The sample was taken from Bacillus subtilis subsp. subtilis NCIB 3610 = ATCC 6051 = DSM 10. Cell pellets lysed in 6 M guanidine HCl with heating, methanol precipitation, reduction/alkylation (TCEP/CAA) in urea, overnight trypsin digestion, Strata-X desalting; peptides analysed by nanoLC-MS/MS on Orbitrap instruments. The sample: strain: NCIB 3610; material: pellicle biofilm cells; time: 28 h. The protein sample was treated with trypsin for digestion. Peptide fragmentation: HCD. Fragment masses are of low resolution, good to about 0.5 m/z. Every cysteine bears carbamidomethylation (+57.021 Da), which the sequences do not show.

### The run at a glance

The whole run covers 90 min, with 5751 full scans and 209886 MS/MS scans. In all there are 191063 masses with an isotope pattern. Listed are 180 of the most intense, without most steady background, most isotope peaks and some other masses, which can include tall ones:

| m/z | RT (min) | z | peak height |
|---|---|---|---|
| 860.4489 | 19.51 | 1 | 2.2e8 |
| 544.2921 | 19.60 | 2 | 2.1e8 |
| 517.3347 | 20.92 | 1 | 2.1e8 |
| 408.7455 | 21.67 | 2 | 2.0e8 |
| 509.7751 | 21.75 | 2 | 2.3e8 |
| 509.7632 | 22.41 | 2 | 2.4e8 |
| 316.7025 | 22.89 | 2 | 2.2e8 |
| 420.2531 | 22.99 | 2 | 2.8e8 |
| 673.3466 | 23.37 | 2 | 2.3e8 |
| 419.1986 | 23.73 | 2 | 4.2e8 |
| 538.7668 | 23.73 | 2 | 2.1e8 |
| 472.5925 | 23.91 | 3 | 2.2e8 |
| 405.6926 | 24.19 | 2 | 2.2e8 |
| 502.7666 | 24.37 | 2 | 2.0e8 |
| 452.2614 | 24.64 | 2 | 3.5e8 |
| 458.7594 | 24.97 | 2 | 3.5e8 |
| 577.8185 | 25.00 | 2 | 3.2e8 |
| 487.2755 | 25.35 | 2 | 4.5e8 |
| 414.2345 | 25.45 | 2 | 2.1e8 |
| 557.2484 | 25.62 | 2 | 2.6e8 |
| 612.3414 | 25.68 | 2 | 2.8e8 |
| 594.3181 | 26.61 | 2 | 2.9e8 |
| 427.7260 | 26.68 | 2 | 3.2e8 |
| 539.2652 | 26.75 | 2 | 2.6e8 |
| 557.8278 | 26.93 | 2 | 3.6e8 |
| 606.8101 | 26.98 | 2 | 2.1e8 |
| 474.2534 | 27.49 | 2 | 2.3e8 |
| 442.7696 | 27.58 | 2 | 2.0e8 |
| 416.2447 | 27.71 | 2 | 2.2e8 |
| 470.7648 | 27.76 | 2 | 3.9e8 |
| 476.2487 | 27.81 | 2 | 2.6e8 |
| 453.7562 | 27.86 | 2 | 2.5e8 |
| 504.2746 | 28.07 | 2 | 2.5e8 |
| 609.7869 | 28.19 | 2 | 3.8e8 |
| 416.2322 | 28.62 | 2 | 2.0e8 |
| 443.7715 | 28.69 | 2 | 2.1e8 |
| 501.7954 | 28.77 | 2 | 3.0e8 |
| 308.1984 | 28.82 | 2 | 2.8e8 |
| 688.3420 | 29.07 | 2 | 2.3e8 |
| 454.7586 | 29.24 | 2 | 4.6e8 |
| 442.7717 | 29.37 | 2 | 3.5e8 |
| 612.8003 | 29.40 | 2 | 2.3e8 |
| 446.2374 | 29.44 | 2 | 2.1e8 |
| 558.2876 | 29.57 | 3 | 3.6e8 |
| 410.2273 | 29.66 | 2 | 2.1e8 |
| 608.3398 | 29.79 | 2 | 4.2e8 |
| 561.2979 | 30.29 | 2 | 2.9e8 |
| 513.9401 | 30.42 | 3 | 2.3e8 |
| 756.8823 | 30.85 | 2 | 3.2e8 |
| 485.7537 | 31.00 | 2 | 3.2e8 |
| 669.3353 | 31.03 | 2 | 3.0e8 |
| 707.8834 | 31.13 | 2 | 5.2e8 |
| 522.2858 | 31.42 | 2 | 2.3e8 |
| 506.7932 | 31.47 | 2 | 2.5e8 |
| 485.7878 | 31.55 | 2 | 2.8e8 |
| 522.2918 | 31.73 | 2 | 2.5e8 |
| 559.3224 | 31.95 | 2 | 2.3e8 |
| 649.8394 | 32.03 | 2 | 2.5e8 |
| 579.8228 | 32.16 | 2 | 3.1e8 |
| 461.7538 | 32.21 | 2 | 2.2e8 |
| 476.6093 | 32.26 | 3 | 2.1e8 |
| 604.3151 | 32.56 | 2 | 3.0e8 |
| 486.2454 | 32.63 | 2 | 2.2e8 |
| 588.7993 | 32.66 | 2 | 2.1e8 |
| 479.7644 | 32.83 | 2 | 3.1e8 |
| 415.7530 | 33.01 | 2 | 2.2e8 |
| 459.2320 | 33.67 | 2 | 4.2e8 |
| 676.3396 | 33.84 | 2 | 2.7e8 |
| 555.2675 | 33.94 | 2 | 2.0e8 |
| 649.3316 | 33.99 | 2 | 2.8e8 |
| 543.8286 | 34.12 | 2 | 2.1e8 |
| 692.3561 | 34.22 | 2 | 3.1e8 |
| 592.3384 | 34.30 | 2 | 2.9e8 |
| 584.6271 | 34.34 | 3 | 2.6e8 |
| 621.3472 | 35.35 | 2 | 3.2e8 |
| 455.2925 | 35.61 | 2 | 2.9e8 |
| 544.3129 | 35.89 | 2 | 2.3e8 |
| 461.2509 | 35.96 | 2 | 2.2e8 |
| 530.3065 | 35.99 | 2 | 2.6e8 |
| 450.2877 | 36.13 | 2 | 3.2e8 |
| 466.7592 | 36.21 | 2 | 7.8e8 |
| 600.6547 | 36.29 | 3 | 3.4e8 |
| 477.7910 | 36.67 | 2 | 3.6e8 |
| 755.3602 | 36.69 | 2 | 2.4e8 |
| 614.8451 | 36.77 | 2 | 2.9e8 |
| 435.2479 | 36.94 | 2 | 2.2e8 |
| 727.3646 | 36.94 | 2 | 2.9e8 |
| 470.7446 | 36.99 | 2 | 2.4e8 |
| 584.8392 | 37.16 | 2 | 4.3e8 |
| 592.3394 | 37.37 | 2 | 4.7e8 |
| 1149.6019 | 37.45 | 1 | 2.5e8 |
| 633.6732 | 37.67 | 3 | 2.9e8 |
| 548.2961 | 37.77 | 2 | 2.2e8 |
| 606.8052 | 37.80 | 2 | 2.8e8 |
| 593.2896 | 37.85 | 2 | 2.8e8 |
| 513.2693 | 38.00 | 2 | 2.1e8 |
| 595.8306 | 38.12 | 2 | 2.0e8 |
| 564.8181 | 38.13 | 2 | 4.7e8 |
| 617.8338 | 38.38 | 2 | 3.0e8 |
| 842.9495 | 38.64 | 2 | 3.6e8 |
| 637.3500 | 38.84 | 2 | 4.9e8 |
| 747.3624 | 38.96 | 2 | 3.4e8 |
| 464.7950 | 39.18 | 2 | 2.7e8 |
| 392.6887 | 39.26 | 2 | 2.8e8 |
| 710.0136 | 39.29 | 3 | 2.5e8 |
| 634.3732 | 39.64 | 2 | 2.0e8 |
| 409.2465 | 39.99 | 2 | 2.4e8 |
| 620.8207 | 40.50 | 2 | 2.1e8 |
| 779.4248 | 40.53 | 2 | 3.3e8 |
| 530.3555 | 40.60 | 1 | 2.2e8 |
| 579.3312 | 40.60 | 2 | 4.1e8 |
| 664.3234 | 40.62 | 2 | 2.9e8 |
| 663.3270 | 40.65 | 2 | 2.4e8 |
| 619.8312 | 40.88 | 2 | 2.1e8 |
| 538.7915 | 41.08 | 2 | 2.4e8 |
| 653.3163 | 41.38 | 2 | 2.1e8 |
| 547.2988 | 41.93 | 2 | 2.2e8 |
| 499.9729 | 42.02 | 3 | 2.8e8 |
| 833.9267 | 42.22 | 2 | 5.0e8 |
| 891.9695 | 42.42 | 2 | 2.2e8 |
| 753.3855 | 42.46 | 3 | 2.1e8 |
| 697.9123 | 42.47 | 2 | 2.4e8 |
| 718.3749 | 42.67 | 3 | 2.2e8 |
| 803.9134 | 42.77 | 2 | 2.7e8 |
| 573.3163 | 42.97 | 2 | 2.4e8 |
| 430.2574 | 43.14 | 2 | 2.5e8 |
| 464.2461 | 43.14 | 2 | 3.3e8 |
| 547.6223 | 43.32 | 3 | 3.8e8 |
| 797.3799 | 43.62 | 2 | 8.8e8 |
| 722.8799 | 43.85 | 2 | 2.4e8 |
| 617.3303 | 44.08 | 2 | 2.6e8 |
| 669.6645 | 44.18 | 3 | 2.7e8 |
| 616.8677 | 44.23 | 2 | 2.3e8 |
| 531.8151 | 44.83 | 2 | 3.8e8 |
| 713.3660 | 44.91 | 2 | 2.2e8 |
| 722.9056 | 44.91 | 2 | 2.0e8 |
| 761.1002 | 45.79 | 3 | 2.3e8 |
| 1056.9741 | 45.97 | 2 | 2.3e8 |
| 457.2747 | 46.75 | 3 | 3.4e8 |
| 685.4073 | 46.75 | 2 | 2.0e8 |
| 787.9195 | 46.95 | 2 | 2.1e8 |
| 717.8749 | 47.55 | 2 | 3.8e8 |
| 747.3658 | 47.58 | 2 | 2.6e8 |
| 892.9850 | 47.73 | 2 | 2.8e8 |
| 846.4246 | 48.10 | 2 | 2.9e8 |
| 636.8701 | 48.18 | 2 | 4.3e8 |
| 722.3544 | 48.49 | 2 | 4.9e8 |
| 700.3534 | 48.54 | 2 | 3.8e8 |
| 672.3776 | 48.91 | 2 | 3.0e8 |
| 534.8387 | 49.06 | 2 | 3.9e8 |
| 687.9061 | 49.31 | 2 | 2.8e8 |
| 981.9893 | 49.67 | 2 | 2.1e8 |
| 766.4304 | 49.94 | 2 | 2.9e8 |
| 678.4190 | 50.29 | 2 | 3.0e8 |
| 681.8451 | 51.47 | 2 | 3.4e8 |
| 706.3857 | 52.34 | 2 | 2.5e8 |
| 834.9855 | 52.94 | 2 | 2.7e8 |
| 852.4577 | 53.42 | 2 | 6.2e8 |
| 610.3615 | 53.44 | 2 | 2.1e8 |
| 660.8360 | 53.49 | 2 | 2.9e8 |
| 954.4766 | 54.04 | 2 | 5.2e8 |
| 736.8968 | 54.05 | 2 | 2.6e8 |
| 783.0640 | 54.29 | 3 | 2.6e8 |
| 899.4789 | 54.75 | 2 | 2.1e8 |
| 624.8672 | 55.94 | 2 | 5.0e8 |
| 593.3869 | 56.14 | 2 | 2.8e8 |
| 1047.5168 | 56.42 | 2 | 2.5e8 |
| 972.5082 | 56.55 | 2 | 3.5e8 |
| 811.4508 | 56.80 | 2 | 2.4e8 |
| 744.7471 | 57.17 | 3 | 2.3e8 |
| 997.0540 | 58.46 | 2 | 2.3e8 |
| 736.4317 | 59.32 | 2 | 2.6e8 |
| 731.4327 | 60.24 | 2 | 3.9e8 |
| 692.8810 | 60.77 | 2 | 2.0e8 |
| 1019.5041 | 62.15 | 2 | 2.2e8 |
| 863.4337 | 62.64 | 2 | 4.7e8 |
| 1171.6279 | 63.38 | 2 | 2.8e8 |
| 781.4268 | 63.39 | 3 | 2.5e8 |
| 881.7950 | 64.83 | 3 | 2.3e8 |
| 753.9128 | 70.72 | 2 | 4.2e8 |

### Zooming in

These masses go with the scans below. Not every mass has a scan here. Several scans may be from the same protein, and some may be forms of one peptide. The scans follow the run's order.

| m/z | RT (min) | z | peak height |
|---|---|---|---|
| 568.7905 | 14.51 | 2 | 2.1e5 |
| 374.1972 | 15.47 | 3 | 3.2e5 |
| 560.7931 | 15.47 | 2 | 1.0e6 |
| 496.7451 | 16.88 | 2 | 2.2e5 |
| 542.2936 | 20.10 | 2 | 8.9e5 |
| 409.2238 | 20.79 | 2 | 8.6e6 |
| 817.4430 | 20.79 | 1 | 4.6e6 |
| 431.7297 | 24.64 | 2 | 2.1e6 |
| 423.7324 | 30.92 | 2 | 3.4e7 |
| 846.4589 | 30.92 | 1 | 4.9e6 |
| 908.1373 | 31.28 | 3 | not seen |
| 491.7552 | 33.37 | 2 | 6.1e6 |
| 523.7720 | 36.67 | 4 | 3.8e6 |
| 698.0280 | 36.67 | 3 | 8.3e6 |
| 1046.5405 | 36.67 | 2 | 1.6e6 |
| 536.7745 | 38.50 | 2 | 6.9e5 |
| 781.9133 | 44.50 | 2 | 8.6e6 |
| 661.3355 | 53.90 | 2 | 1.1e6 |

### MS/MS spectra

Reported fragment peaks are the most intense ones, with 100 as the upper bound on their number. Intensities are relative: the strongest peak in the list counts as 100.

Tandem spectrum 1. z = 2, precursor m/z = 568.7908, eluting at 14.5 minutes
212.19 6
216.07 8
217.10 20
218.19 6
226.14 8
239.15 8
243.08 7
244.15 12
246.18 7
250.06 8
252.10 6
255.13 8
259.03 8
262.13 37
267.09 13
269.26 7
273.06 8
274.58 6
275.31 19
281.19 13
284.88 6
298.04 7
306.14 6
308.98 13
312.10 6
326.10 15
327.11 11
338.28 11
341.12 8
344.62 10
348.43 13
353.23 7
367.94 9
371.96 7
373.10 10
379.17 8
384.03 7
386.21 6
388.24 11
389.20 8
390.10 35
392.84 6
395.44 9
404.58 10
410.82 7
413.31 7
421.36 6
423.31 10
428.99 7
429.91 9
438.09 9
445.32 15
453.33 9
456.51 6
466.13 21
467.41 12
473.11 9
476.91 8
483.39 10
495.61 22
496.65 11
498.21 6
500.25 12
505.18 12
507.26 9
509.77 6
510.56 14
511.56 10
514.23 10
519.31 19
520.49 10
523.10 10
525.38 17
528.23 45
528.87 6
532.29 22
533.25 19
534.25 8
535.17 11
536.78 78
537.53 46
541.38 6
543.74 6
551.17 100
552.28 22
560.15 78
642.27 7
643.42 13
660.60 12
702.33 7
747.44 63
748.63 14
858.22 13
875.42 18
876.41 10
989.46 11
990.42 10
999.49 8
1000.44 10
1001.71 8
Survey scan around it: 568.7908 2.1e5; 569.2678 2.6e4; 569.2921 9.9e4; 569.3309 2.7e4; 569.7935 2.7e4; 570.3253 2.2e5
ID: M[Oxidation]NQSQSGLKK
Match confidence: secure
From: Gamma-aminobutyric acid permease (gabP, P46349)
Peak labels:
  560.15 prec-H2O²⁺
  747.44 y7
  262.13 b2
  390.10 b3
  532.29 y5
  275.31 y2
  875.42 y8
  445.32 y4
  748.63 y7 iso1
  643.42 y6-NH3
  660.60 y6
  244.15 b2-H2O
  989.46 y9
  388.24 y3
  876.41 y8 iso1
  373.10 b3-NH3

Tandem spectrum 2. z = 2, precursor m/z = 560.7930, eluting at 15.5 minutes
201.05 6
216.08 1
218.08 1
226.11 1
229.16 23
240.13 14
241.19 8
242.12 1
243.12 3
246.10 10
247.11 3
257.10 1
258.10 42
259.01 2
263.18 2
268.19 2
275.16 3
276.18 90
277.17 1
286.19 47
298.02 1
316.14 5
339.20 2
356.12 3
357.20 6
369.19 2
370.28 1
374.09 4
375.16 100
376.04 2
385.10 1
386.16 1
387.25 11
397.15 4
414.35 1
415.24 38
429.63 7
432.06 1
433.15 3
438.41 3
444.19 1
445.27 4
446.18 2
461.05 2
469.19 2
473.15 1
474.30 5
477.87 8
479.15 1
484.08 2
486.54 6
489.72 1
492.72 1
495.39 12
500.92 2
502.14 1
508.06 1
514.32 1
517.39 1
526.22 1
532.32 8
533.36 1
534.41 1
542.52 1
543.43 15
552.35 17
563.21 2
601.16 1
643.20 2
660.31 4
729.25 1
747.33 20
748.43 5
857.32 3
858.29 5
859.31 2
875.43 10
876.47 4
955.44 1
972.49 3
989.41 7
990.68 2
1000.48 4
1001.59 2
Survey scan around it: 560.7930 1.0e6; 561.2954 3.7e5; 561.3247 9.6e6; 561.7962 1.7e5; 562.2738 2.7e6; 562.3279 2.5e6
Relative to scan 1, this peptide measures about 16.00 Da lighter. The peaks in common include that scan's y2, y4, y5, y6, y7, y8 and y9. Shifted by that mass: that scan's b2 to 246.10, b3 to 374.09.
ID: MNQSQSGLKK
Match confidence: secure
From: Gamma-aminobutyric acid permease (gabP, P46349)
Peak labels:
  258.10 y2-NH3 or y5-H2O²⁺
  229.16 b2-NH3
  747.33 y7
  495.39 y9²⁺
  246.10 b2
  875.43 y8
  532.32 y5
  989.41 y9
  357.20 b3-NH3
  748.43 y7 iso1
  876.47 y8 iso1
  374.09 b3
  445.27 y4
  660.31 y6
  275.16 y2
  438.41 y8²⁺
  972.49 y9-NH3
  356.12 b3-H2O
  857.32 y8-H2O
  433.15 a4
  461.05 b4
  533.36 y5 iso1

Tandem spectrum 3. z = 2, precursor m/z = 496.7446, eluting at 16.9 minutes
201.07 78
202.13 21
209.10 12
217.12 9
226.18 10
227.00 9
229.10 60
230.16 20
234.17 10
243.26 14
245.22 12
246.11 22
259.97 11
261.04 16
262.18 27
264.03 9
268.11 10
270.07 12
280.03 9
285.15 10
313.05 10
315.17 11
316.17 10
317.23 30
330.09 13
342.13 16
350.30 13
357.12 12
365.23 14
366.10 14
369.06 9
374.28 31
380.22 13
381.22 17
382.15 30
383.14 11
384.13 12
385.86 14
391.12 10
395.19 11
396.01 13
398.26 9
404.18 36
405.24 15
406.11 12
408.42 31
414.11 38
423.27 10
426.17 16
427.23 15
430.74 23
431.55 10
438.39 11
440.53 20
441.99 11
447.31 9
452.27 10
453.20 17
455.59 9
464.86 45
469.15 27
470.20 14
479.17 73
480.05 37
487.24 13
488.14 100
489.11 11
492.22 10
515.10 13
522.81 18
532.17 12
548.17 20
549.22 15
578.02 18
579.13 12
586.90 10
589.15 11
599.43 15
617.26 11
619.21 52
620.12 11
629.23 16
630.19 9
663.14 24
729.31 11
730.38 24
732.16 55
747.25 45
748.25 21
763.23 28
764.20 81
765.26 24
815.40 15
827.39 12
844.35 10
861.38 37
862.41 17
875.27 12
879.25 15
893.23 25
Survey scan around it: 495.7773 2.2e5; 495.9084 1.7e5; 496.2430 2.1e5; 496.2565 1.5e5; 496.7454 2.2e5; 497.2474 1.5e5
Relative to scan 2, the neutral mass is about 128.10 Da lighter. Shared peaks include that scan's b2. Shifted by that mass: scan 2's y4 to 317.23 (y3 here), y5 to 404.18 (y4 here), y6 to 532.17 (y5 here), y7 to 619.21 (y6 here), y8 to 747.25 (y7 here).
ID: MNQSQSGLK
Match confidence: secure
From: Gamma-aminobutyric acid permease (gabP, P46349)
Peak labels:
  229.10 b2-NH3
  619.21 y6
  747.25 y7
  861.38 y8
  404.18 y4
  374.28 b3 or y7²⁺
  317.23 y3
  246.11 b2
  748.25 y7 iso1
  862.41 y8 iso1
  357.12 b3-NH3
  532.17 y5
  620.12 y6 iso1
  589.15 b5

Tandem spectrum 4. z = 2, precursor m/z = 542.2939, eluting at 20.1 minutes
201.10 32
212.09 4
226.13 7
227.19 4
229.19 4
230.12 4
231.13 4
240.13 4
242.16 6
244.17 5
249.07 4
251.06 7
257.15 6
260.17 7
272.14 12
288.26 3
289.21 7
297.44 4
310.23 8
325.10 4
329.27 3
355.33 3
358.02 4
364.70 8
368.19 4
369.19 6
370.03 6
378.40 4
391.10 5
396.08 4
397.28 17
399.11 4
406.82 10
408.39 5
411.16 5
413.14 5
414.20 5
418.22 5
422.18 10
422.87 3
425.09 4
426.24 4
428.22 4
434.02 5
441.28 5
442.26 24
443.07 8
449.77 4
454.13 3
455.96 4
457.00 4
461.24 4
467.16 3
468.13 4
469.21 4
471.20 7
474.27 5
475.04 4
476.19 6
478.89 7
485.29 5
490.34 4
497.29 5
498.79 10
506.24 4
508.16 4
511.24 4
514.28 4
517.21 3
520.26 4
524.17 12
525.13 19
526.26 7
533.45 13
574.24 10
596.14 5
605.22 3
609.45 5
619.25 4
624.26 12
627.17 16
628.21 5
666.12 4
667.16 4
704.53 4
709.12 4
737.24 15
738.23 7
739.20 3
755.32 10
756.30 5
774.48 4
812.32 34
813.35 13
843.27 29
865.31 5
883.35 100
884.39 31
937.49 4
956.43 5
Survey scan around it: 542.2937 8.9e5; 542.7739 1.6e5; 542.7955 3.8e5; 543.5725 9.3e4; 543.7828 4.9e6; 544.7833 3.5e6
ID: SIAGQTEHLK
Match confidence: secure
From: Sensor protein BceS (bceS, O35044)
Peak labels:
  883.35 y8
  812.32 y7
  201.10 b2
  884.39 y8 iso1
  442.26 y8²⁺
  397.28 y3
  627.17 y5
  533.45 prec-H2O²⁺
  813.35 y7 iso1
  272.14 b3
  498.79 y9²⁺
  406.82 y7²⁺
  755.32 y6
  260.17 y2
  526.26 y4
  242.16 y2-H2O
  244.17 a3
  756.30 y6 iso1
  628.21 y5 iso1
  937.49 b9

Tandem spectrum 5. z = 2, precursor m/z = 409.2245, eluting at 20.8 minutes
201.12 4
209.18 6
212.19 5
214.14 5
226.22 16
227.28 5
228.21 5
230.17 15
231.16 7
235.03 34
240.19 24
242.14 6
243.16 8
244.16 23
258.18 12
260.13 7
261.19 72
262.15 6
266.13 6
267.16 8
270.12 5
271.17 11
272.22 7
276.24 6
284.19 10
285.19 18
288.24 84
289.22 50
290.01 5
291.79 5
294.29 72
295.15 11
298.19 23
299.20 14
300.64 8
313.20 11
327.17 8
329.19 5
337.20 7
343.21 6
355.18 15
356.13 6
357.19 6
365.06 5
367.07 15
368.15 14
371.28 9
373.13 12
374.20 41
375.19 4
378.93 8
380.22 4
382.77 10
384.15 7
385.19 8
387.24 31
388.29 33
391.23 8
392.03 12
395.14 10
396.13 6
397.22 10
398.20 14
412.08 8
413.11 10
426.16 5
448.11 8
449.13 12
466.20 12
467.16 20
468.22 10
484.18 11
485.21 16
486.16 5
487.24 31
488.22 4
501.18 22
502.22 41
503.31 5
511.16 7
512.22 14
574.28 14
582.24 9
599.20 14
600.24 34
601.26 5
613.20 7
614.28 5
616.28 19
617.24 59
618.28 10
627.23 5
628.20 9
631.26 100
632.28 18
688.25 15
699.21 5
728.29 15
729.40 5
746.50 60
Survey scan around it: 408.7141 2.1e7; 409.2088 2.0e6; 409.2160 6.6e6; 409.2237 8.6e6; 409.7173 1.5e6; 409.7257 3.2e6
ID: ADGSLINK
Match confidence: secure
From: Uncharacterized protein YqeY (yqeY, P54464)
Peak labels:
  631.26 y6
  261.19 y2
  746.50 y7
  374.20 y3
  487.24 y4
  632.28 y6 iso1
  226.22 b3-H2O
  574.28 y5
  313.20 b4-H2O
  243.16 y2-H2O
  426.16 b5-H2O
  488.22 y4 iso1
  375.19 y3 iso1

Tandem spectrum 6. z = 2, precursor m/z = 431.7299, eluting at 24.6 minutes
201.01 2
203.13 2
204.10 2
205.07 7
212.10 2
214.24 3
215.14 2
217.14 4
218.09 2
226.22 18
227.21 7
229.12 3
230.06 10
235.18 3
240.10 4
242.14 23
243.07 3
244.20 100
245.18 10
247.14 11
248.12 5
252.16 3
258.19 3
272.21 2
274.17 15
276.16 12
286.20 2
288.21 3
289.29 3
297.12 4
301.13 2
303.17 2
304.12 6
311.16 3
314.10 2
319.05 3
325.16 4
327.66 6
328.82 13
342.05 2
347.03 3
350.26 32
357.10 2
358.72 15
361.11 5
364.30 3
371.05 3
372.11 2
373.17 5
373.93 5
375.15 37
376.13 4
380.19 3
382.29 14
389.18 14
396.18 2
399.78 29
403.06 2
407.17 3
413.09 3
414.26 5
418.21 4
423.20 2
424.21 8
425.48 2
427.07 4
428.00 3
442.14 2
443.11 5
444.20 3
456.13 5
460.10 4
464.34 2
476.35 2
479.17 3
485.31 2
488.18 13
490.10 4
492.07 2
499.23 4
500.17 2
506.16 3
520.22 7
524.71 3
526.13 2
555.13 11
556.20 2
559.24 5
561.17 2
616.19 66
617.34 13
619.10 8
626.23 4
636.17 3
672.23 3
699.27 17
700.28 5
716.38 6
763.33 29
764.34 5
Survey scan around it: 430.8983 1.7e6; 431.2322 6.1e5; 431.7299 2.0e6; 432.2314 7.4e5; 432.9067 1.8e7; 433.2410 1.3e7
ID: VM[Oxidation]GAIMPK
Match confidence: secure
From: Uncharacterized protein YqeY (yqeY, P54464)
Peak labels:
  244.20 y2
  616.19 y6
  375.15 y3 or b4
  763.33 y7
  226.22 y2-H2O
  382.29 y7²⁺
  488.18 y4 or b5
  617.34 y6 iso1
  276.16 a3
  247.14 b2
  619.10 b6
  716.38 b7
  304.12 b3
  559.24 y5
  764.34 y7 iso1
  229.12 b2-H2O

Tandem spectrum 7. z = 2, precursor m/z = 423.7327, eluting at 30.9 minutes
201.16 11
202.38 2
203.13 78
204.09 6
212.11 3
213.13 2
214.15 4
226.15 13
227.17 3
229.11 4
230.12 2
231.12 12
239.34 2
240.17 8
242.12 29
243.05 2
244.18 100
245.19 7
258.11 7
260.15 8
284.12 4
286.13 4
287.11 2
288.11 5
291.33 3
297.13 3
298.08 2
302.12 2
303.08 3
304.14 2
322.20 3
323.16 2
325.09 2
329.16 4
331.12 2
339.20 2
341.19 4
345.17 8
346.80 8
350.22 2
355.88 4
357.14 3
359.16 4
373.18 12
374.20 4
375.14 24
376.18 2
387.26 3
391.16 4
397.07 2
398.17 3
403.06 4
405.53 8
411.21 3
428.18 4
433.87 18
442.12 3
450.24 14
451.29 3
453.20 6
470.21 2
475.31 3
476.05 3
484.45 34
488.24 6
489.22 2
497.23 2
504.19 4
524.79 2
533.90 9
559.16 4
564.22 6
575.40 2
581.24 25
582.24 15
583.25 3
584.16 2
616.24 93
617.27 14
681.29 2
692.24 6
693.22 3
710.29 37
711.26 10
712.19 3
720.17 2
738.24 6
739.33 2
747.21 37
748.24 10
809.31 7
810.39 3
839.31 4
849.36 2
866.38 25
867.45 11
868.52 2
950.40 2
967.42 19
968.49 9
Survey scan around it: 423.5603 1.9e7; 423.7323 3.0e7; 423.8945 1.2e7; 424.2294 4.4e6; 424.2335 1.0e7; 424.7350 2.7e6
Against scan 6, the neutral mass is about 15.99 Da lighter. Shared peaks include scan 6's y2 and y6. Moved by the same mass: scan 6's b2 to 231.12, b3 to 288.11, y7 to 747.21.
ID: VMGAIMPK
Match confidence: secure
From: Uncharacterized protein YqeY (yqeY, P54464)
Peak labels:
  244.18 y2
  616.24 y6
  203.13 a2
  747.21 y7
  375.14 y3
  617.27 y6 iso1
  226.15 y2-H2O
  231.12 b2
  748.24 y7 iso1
  260.15 a3
  488.24 y4
  288.11 b3
  359.16 b4
  341.19 b4-H2O
  357.14 y3-H2O
  376.18 y3 iso1
  489.22 y4 iso1

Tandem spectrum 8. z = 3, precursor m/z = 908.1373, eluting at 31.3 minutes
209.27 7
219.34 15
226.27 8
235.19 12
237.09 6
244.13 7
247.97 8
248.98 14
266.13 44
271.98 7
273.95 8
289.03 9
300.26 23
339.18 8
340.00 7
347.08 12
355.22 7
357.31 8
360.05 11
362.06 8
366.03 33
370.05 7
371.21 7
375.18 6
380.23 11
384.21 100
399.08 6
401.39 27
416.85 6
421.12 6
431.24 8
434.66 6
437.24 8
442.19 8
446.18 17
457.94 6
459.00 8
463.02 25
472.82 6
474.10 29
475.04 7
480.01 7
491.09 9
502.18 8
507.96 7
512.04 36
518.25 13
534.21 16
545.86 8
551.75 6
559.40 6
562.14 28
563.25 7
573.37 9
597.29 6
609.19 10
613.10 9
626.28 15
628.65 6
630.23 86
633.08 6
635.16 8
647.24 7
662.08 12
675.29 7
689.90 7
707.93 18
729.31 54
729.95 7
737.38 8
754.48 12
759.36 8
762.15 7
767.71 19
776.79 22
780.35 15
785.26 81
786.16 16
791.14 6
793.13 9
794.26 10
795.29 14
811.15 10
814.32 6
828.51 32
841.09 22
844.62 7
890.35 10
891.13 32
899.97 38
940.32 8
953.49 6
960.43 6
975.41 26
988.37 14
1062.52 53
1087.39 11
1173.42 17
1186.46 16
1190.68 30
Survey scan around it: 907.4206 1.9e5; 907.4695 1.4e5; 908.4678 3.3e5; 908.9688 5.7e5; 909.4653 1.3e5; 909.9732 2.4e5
ID: no peptide assigned

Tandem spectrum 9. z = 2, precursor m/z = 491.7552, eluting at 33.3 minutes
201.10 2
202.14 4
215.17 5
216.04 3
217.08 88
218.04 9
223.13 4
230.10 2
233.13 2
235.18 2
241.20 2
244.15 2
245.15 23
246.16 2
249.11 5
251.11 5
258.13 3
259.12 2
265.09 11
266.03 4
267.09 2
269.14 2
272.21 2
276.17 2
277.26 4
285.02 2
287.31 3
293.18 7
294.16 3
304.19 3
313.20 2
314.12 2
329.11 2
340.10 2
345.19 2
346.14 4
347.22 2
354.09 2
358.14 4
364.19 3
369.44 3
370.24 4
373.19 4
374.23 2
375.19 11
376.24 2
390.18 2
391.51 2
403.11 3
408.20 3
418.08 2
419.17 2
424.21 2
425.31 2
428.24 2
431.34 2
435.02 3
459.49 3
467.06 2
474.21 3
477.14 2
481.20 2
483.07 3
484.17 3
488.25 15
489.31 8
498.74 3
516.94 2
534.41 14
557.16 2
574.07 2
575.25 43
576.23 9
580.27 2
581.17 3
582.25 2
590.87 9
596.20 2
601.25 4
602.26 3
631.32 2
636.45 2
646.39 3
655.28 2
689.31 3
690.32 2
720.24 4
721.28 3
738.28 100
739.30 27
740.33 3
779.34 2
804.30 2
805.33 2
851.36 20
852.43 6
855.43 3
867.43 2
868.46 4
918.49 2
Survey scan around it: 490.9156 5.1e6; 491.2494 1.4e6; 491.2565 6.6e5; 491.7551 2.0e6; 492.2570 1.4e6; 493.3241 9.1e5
ID: MLYSLAER
Match confidence: secure
From: Gamma-aminobutyric acid permease (gabP, P46349)
Peak labels:
  738.28 y6
  217.08 a2
  575.25 y5
  739.30 y6 iso1
  245.15 b2
  851.36 y7
  488.25 y4
  375.19 y3
  576.23 y5 iso1
  852.43 y7 iso1
  358.14 y3-NH3
  304.19 y2
  408.20 b3
  390.18 b3-H2O
  376.24 y3 iso1

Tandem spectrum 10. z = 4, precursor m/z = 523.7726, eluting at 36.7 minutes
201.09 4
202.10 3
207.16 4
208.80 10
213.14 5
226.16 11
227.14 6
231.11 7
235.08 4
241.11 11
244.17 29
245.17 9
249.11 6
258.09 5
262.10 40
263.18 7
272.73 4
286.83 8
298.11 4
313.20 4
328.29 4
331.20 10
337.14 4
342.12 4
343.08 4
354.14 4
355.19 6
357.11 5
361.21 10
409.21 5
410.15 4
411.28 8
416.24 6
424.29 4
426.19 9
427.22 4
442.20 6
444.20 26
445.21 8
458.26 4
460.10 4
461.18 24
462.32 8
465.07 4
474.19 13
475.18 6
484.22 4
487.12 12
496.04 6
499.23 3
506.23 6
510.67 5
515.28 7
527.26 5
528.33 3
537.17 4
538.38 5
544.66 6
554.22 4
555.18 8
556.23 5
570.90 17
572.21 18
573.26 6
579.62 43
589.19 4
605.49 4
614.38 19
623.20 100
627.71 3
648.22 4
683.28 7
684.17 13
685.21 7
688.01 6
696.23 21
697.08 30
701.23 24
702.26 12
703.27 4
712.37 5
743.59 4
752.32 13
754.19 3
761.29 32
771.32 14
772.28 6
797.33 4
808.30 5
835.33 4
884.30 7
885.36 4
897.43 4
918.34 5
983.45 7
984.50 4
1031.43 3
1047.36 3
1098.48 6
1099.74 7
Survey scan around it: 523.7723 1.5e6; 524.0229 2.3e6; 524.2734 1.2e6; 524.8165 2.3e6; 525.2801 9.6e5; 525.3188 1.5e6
ID: KDSLQEFSNANRLDLVDK
Match confidence: secure
From: Uncharacterized protein YqeY (yqeY, P54464)
Peak labels:
  623.20 y11²⁺
  579.62 y10²⁺
  262.10 y2
  761.29 y13²⁺
  244.17 b2
  444.20 b4
  701.23 b6
  696.23 y12²⁺ or b12²⁺
  572.21 b5 or y5-NH3
  474.19 y4
  684.17 b6-NH3 or y6-H2O
  487.12 y8²⁺
  226.16 b2-H2O
  331.20 b3
  361.21 y3
  426.19 b4-H2O
  445.21 b4 iso1
  475.18 y4 iso1
  589.19 y5

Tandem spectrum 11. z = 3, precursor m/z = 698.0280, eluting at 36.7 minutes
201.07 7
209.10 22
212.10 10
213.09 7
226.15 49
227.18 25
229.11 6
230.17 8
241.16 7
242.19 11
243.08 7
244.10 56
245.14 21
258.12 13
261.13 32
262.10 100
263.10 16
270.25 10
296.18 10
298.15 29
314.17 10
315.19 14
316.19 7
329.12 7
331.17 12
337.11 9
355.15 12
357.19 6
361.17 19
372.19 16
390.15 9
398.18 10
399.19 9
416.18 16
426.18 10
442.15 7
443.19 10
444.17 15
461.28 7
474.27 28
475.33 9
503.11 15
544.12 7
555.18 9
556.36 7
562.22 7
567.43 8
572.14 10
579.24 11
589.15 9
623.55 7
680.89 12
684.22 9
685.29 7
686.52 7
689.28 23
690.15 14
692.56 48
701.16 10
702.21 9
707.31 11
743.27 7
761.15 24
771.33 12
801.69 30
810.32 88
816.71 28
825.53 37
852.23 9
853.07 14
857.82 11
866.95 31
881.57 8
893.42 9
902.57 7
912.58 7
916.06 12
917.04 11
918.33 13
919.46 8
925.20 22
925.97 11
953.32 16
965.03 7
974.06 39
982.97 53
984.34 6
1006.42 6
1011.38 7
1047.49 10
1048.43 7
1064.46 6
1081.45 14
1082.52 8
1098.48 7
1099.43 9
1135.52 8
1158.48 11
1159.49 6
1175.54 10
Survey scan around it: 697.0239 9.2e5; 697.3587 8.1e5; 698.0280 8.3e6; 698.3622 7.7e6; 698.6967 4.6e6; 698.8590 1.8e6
Same neutral mass as scan 10, in a different charge state and at about the same time. The peaks in common include that scan's b4, b6, y2, y3, y4, y5, y10²⁺ and y13²⁺.
ID: KDSLQEFSNANRLDLVDK
Match confidence: secure
From: Uncharacterized protein YqeY (yqeY, P54464)
Peak labels:
  262.10 y2
  810.32 b14²⁺
  244.10 b2
  982.97 y17²⁺
  226.15 b2-H2O
  474.27 y4
  761.15 y13²⁺
  925.20 y16²⁺
  361.17 y3
  444.17 b4
  918.33 b8-NH3
  916.06 b16²⁺ or y16-H2O²⁺
  331.17 b3
  579.24 y10²⁺
  426.18 b4-H2O
  701.16 b6
  314.17 b3-NH3
  589.15 y5
  555.18 b5-NH3
  475.33 y4 iso1
  684.22 b6-NH3 or y6-H2O
  919.46 b8-NH3 iso1
  881.57 y15²⁺

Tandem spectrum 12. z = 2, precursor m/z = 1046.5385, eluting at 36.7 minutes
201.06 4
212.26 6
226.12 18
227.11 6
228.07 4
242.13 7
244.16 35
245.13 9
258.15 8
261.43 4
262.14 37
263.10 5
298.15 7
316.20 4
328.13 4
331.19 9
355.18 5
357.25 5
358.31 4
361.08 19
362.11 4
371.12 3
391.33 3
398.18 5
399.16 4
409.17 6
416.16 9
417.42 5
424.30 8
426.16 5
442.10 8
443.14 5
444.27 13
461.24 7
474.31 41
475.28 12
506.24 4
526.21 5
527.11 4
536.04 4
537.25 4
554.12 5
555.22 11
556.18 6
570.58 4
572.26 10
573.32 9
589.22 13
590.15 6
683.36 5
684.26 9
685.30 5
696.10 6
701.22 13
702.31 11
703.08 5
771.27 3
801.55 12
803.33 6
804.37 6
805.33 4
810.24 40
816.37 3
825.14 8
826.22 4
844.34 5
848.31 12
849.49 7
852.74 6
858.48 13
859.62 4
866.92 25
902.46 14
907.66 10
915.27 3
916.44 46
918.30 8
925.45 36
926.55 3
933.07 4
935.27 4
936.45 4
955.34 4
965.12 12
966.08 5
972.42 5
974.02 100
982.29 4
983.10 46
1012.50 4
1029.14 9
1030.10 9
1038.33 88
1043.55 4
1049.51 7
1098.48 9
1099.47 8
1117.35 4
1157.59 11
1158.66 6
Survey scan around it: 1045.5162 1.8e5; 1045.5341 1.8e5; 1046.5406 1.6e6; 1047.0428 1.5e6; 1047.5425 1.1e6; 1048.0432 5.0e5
Same neutral mass as scan 11, in a different charge state and at about the same time. Shared peaks include scan 11's b4, b6, b14²⁺, y2, y3, y4, y5 and y16²⁺.
ID: KDSLQEFSNANRLDLVDK
Match confidence: secure
From: Uncharacterized protein YqeY (yqeY, P54464)
Peak labels:
  1038.33 prec-NH3²⁺
  474.31 y4
  810.24 b14²⁺
  262.14 y2
  925.45 y16²⁺
  244.16 b2
  361.08 y3
  226.12 b2-H2O
  858.48 y7
  444.27 b4
  701.22 b6
  589.22 y5
  848.31 b7
  475.28 y4 iso1
  1157.59 y10
  555.22 b5-NH3
  572.26 b5
  331.19 b3
  416.16 a4
  684.26 b6-NH3
  825.14 y14²⁺
  918.30 b8-NH3
  1049.51 b9
  849.49 b7 iso1
  590.15 y5 iso1
  1158.66 y10 iso1
  426.16 b4-H2O
  972.42 y8
  683.36 b6-H2O
  362.11 y3 iso1
  935.27 b8
  859.62 y7 iso1
  1043.55 y9

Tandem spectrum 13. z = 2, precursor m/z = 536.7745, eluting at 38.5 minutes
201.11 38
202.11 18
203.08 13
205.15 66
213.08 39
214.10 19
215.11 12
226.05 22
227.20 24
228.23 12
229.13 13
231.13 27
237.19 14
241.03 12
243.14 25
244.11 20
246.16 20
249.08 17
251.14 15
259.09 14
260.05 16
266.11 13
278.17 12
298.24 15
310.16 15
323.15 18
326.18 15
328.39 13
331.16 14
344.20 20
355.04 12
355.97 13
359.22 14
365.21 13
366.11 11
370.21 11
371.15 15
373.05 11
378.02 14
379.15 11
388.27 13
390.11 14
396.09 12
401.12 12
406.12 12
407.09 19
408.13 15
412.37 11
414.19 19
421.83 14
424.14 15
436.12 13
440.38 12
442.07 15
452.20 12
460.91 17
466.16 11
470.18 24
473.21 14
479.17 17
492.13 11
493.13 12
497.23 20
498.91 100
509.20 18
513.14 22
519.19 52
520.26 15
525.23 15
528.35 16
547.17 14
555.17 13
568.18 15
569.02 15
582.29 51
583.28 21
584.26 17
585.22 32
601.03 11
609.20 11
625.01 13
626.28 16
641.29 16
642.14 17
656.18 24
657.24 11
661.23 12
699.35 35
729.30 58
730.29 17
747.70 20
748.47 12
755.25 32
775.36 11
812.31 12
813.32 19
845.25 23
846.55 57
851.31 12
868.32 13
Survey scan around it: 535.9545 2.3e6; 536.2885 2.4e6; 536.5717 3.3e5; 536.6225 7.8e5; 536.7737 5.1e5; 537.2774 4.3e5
ID: NQFEHVISV
Match confidence: probable
From: Sensor protein BceS (bceS, O35044)
Peak labels:
  205.15 y2
  519.19 b4
  755.25 b6
  243.14 b2
  656.18 b5
  226.05 b2-NH3
  520.26 b4 iso1
  390.11 b3
  868.32 b7
  657.24 b5 iso1
  373.05 b3-NH3

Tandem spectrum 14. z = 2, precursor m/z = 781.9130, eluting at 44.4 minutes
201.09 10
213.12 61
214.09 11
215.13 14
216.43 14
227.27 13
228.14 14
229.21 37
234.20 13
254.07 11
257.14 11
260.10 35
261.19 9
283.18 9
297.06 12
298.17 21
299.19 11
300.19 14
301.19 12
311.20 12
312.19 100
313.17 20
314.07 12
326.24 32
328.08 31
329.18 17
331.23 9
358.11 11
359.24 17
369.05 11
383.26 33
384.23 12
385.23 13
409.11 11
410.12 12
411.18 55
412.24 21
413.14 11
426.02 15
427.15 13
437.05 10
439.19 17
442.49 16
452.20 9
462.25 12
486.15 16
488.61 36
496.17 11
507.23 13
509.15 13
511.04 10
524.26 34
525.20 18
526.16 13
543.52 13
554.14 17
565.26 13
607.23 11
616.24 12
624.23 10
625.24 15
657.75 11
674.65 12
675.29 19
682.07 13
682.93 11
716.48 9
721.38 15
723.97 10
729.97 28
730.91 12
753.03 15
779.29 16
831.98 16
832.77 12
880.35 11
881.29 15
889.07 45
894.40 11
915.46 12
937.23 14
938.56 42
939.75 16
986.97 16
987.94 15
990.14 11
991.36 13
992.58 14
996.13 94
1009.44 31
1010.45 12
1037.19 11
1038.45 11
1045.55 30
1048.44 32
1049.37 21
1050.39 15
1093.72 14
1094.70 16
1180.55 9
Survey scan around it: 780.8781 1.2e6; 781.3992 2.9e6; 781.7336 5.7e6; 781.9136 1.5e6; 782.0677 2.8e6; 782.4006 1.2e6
ID: AAANPVTQQQPDILP
Match confidence: probable
From: Gamma-aminobutyric acid permease (gabP, P46349)
Peak labels:
  938.56 y8
  229.21 y2
  524.26 b6
  328.08 b4
  1009.44 b10
  554.14 y5
  939.75 y8 iso1
  625.24 b7
  881.29 b9
  300.19 a4
  507.23 b6-NH3
  991.36 b10-H2O
  1010.45 b10 iso1
  311.20 b4-NH3
  496.17 a6
  607.23 b7-H2O

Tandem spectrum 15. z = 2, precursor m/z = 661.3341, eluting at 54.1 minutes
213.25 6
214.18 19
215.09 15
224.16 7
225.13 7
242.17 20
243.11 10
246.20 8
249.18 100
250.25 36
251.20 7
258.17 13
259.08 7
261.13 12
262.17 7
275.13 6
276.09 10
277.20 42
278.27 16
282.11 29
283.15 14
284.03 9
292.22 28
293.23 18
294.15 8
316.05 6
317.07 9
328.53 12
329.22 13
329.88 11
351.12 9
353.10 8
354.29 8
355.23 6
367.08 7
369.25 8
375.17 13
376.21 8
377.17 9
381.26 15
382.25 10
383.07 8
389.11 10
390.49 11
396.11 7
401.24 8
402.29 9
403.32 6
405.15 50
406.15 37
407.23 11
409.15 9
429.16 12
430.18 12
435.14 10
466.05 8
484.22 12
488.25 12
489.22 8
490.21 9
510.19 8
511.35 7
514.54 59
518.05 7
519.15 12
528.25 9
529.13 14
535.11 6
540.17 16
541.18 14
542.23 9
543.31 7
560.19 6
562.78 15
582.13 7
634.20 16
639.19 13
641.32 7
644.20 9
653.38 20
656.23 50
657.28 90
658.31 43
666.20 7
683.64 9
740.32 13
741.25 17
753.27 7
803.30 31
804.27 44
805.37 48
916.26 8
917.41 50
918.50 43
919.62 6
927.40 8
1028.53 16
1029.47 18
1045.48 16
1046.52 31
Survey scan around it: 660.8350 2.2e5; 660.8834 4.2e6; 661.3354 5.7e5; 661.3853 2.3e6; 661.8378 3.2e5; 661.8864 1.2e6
ID: not identified

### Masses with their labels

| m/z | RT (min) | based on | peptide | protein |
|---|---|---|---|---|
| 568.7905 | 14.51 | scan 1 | M[Oxidation]NQSQSGLKK | gabP |
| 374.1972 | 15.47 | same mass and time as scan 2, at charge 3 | MNQSQSGLKK | gabP |
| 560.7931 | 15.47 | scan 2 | MNQSQSGLKK | gabP |
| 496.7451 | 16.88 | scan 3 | MNQSQSGLK | gabP |
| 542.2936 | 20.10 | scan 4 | SIAGQTEHLK | bceS |
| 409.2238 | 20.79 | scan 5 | ADGSLINK | yqeY |
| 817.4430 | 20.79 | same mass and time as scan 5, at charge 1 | ADGSLINK | yqeY |
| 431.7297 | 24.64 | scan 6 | VM[Oxidation]GAIMPK | yqeY |
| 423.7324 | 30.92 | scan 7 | VMGAIMPK | yqeY |
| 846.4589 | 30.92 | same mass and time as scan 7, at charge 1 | VMGAIMPK | yqeY |
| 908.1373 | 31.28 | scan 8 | unknown | - |
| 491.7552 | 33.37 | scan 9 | MLYSLAER | gabP |
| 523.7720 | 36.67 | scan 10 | KDSLQEFSNANRLDLVDK | yqeY |
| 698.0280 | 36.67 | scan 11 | KDSLQEFSNANRLDLVDK | yqeY |
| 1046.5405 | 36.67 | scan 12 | KDSLQEFSNANRLDLVDK | yqeY |
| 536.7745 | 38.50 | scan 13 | NQFEHVISV | bceS |
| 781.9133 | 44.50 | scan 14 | AAANPVTQQQPDILP | gabP |
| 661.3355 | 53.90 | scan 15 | unknown | - |

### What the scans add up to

- Scans 1, 2, 3, 9 and 14: 4 peptides of Gamma-aminobutyric acid permease (gabP, P46349). These scans cover residues 1-10, 308-315 and 455-469 of its 469 residues.
- Scans 4 and 13: 2 peptides of Sensor protein BceS (bceS, O35044). These scans cover residues 93-102 and 326-334 of its 334 residues.
- Scans 5, 6, 7, 10, 11 and 12: 3 peptides of Uncharacterized protein YqeY (yqeY, P54464). These scans cover residues 62-79, 122-129 and 134-141 of its 148 residues.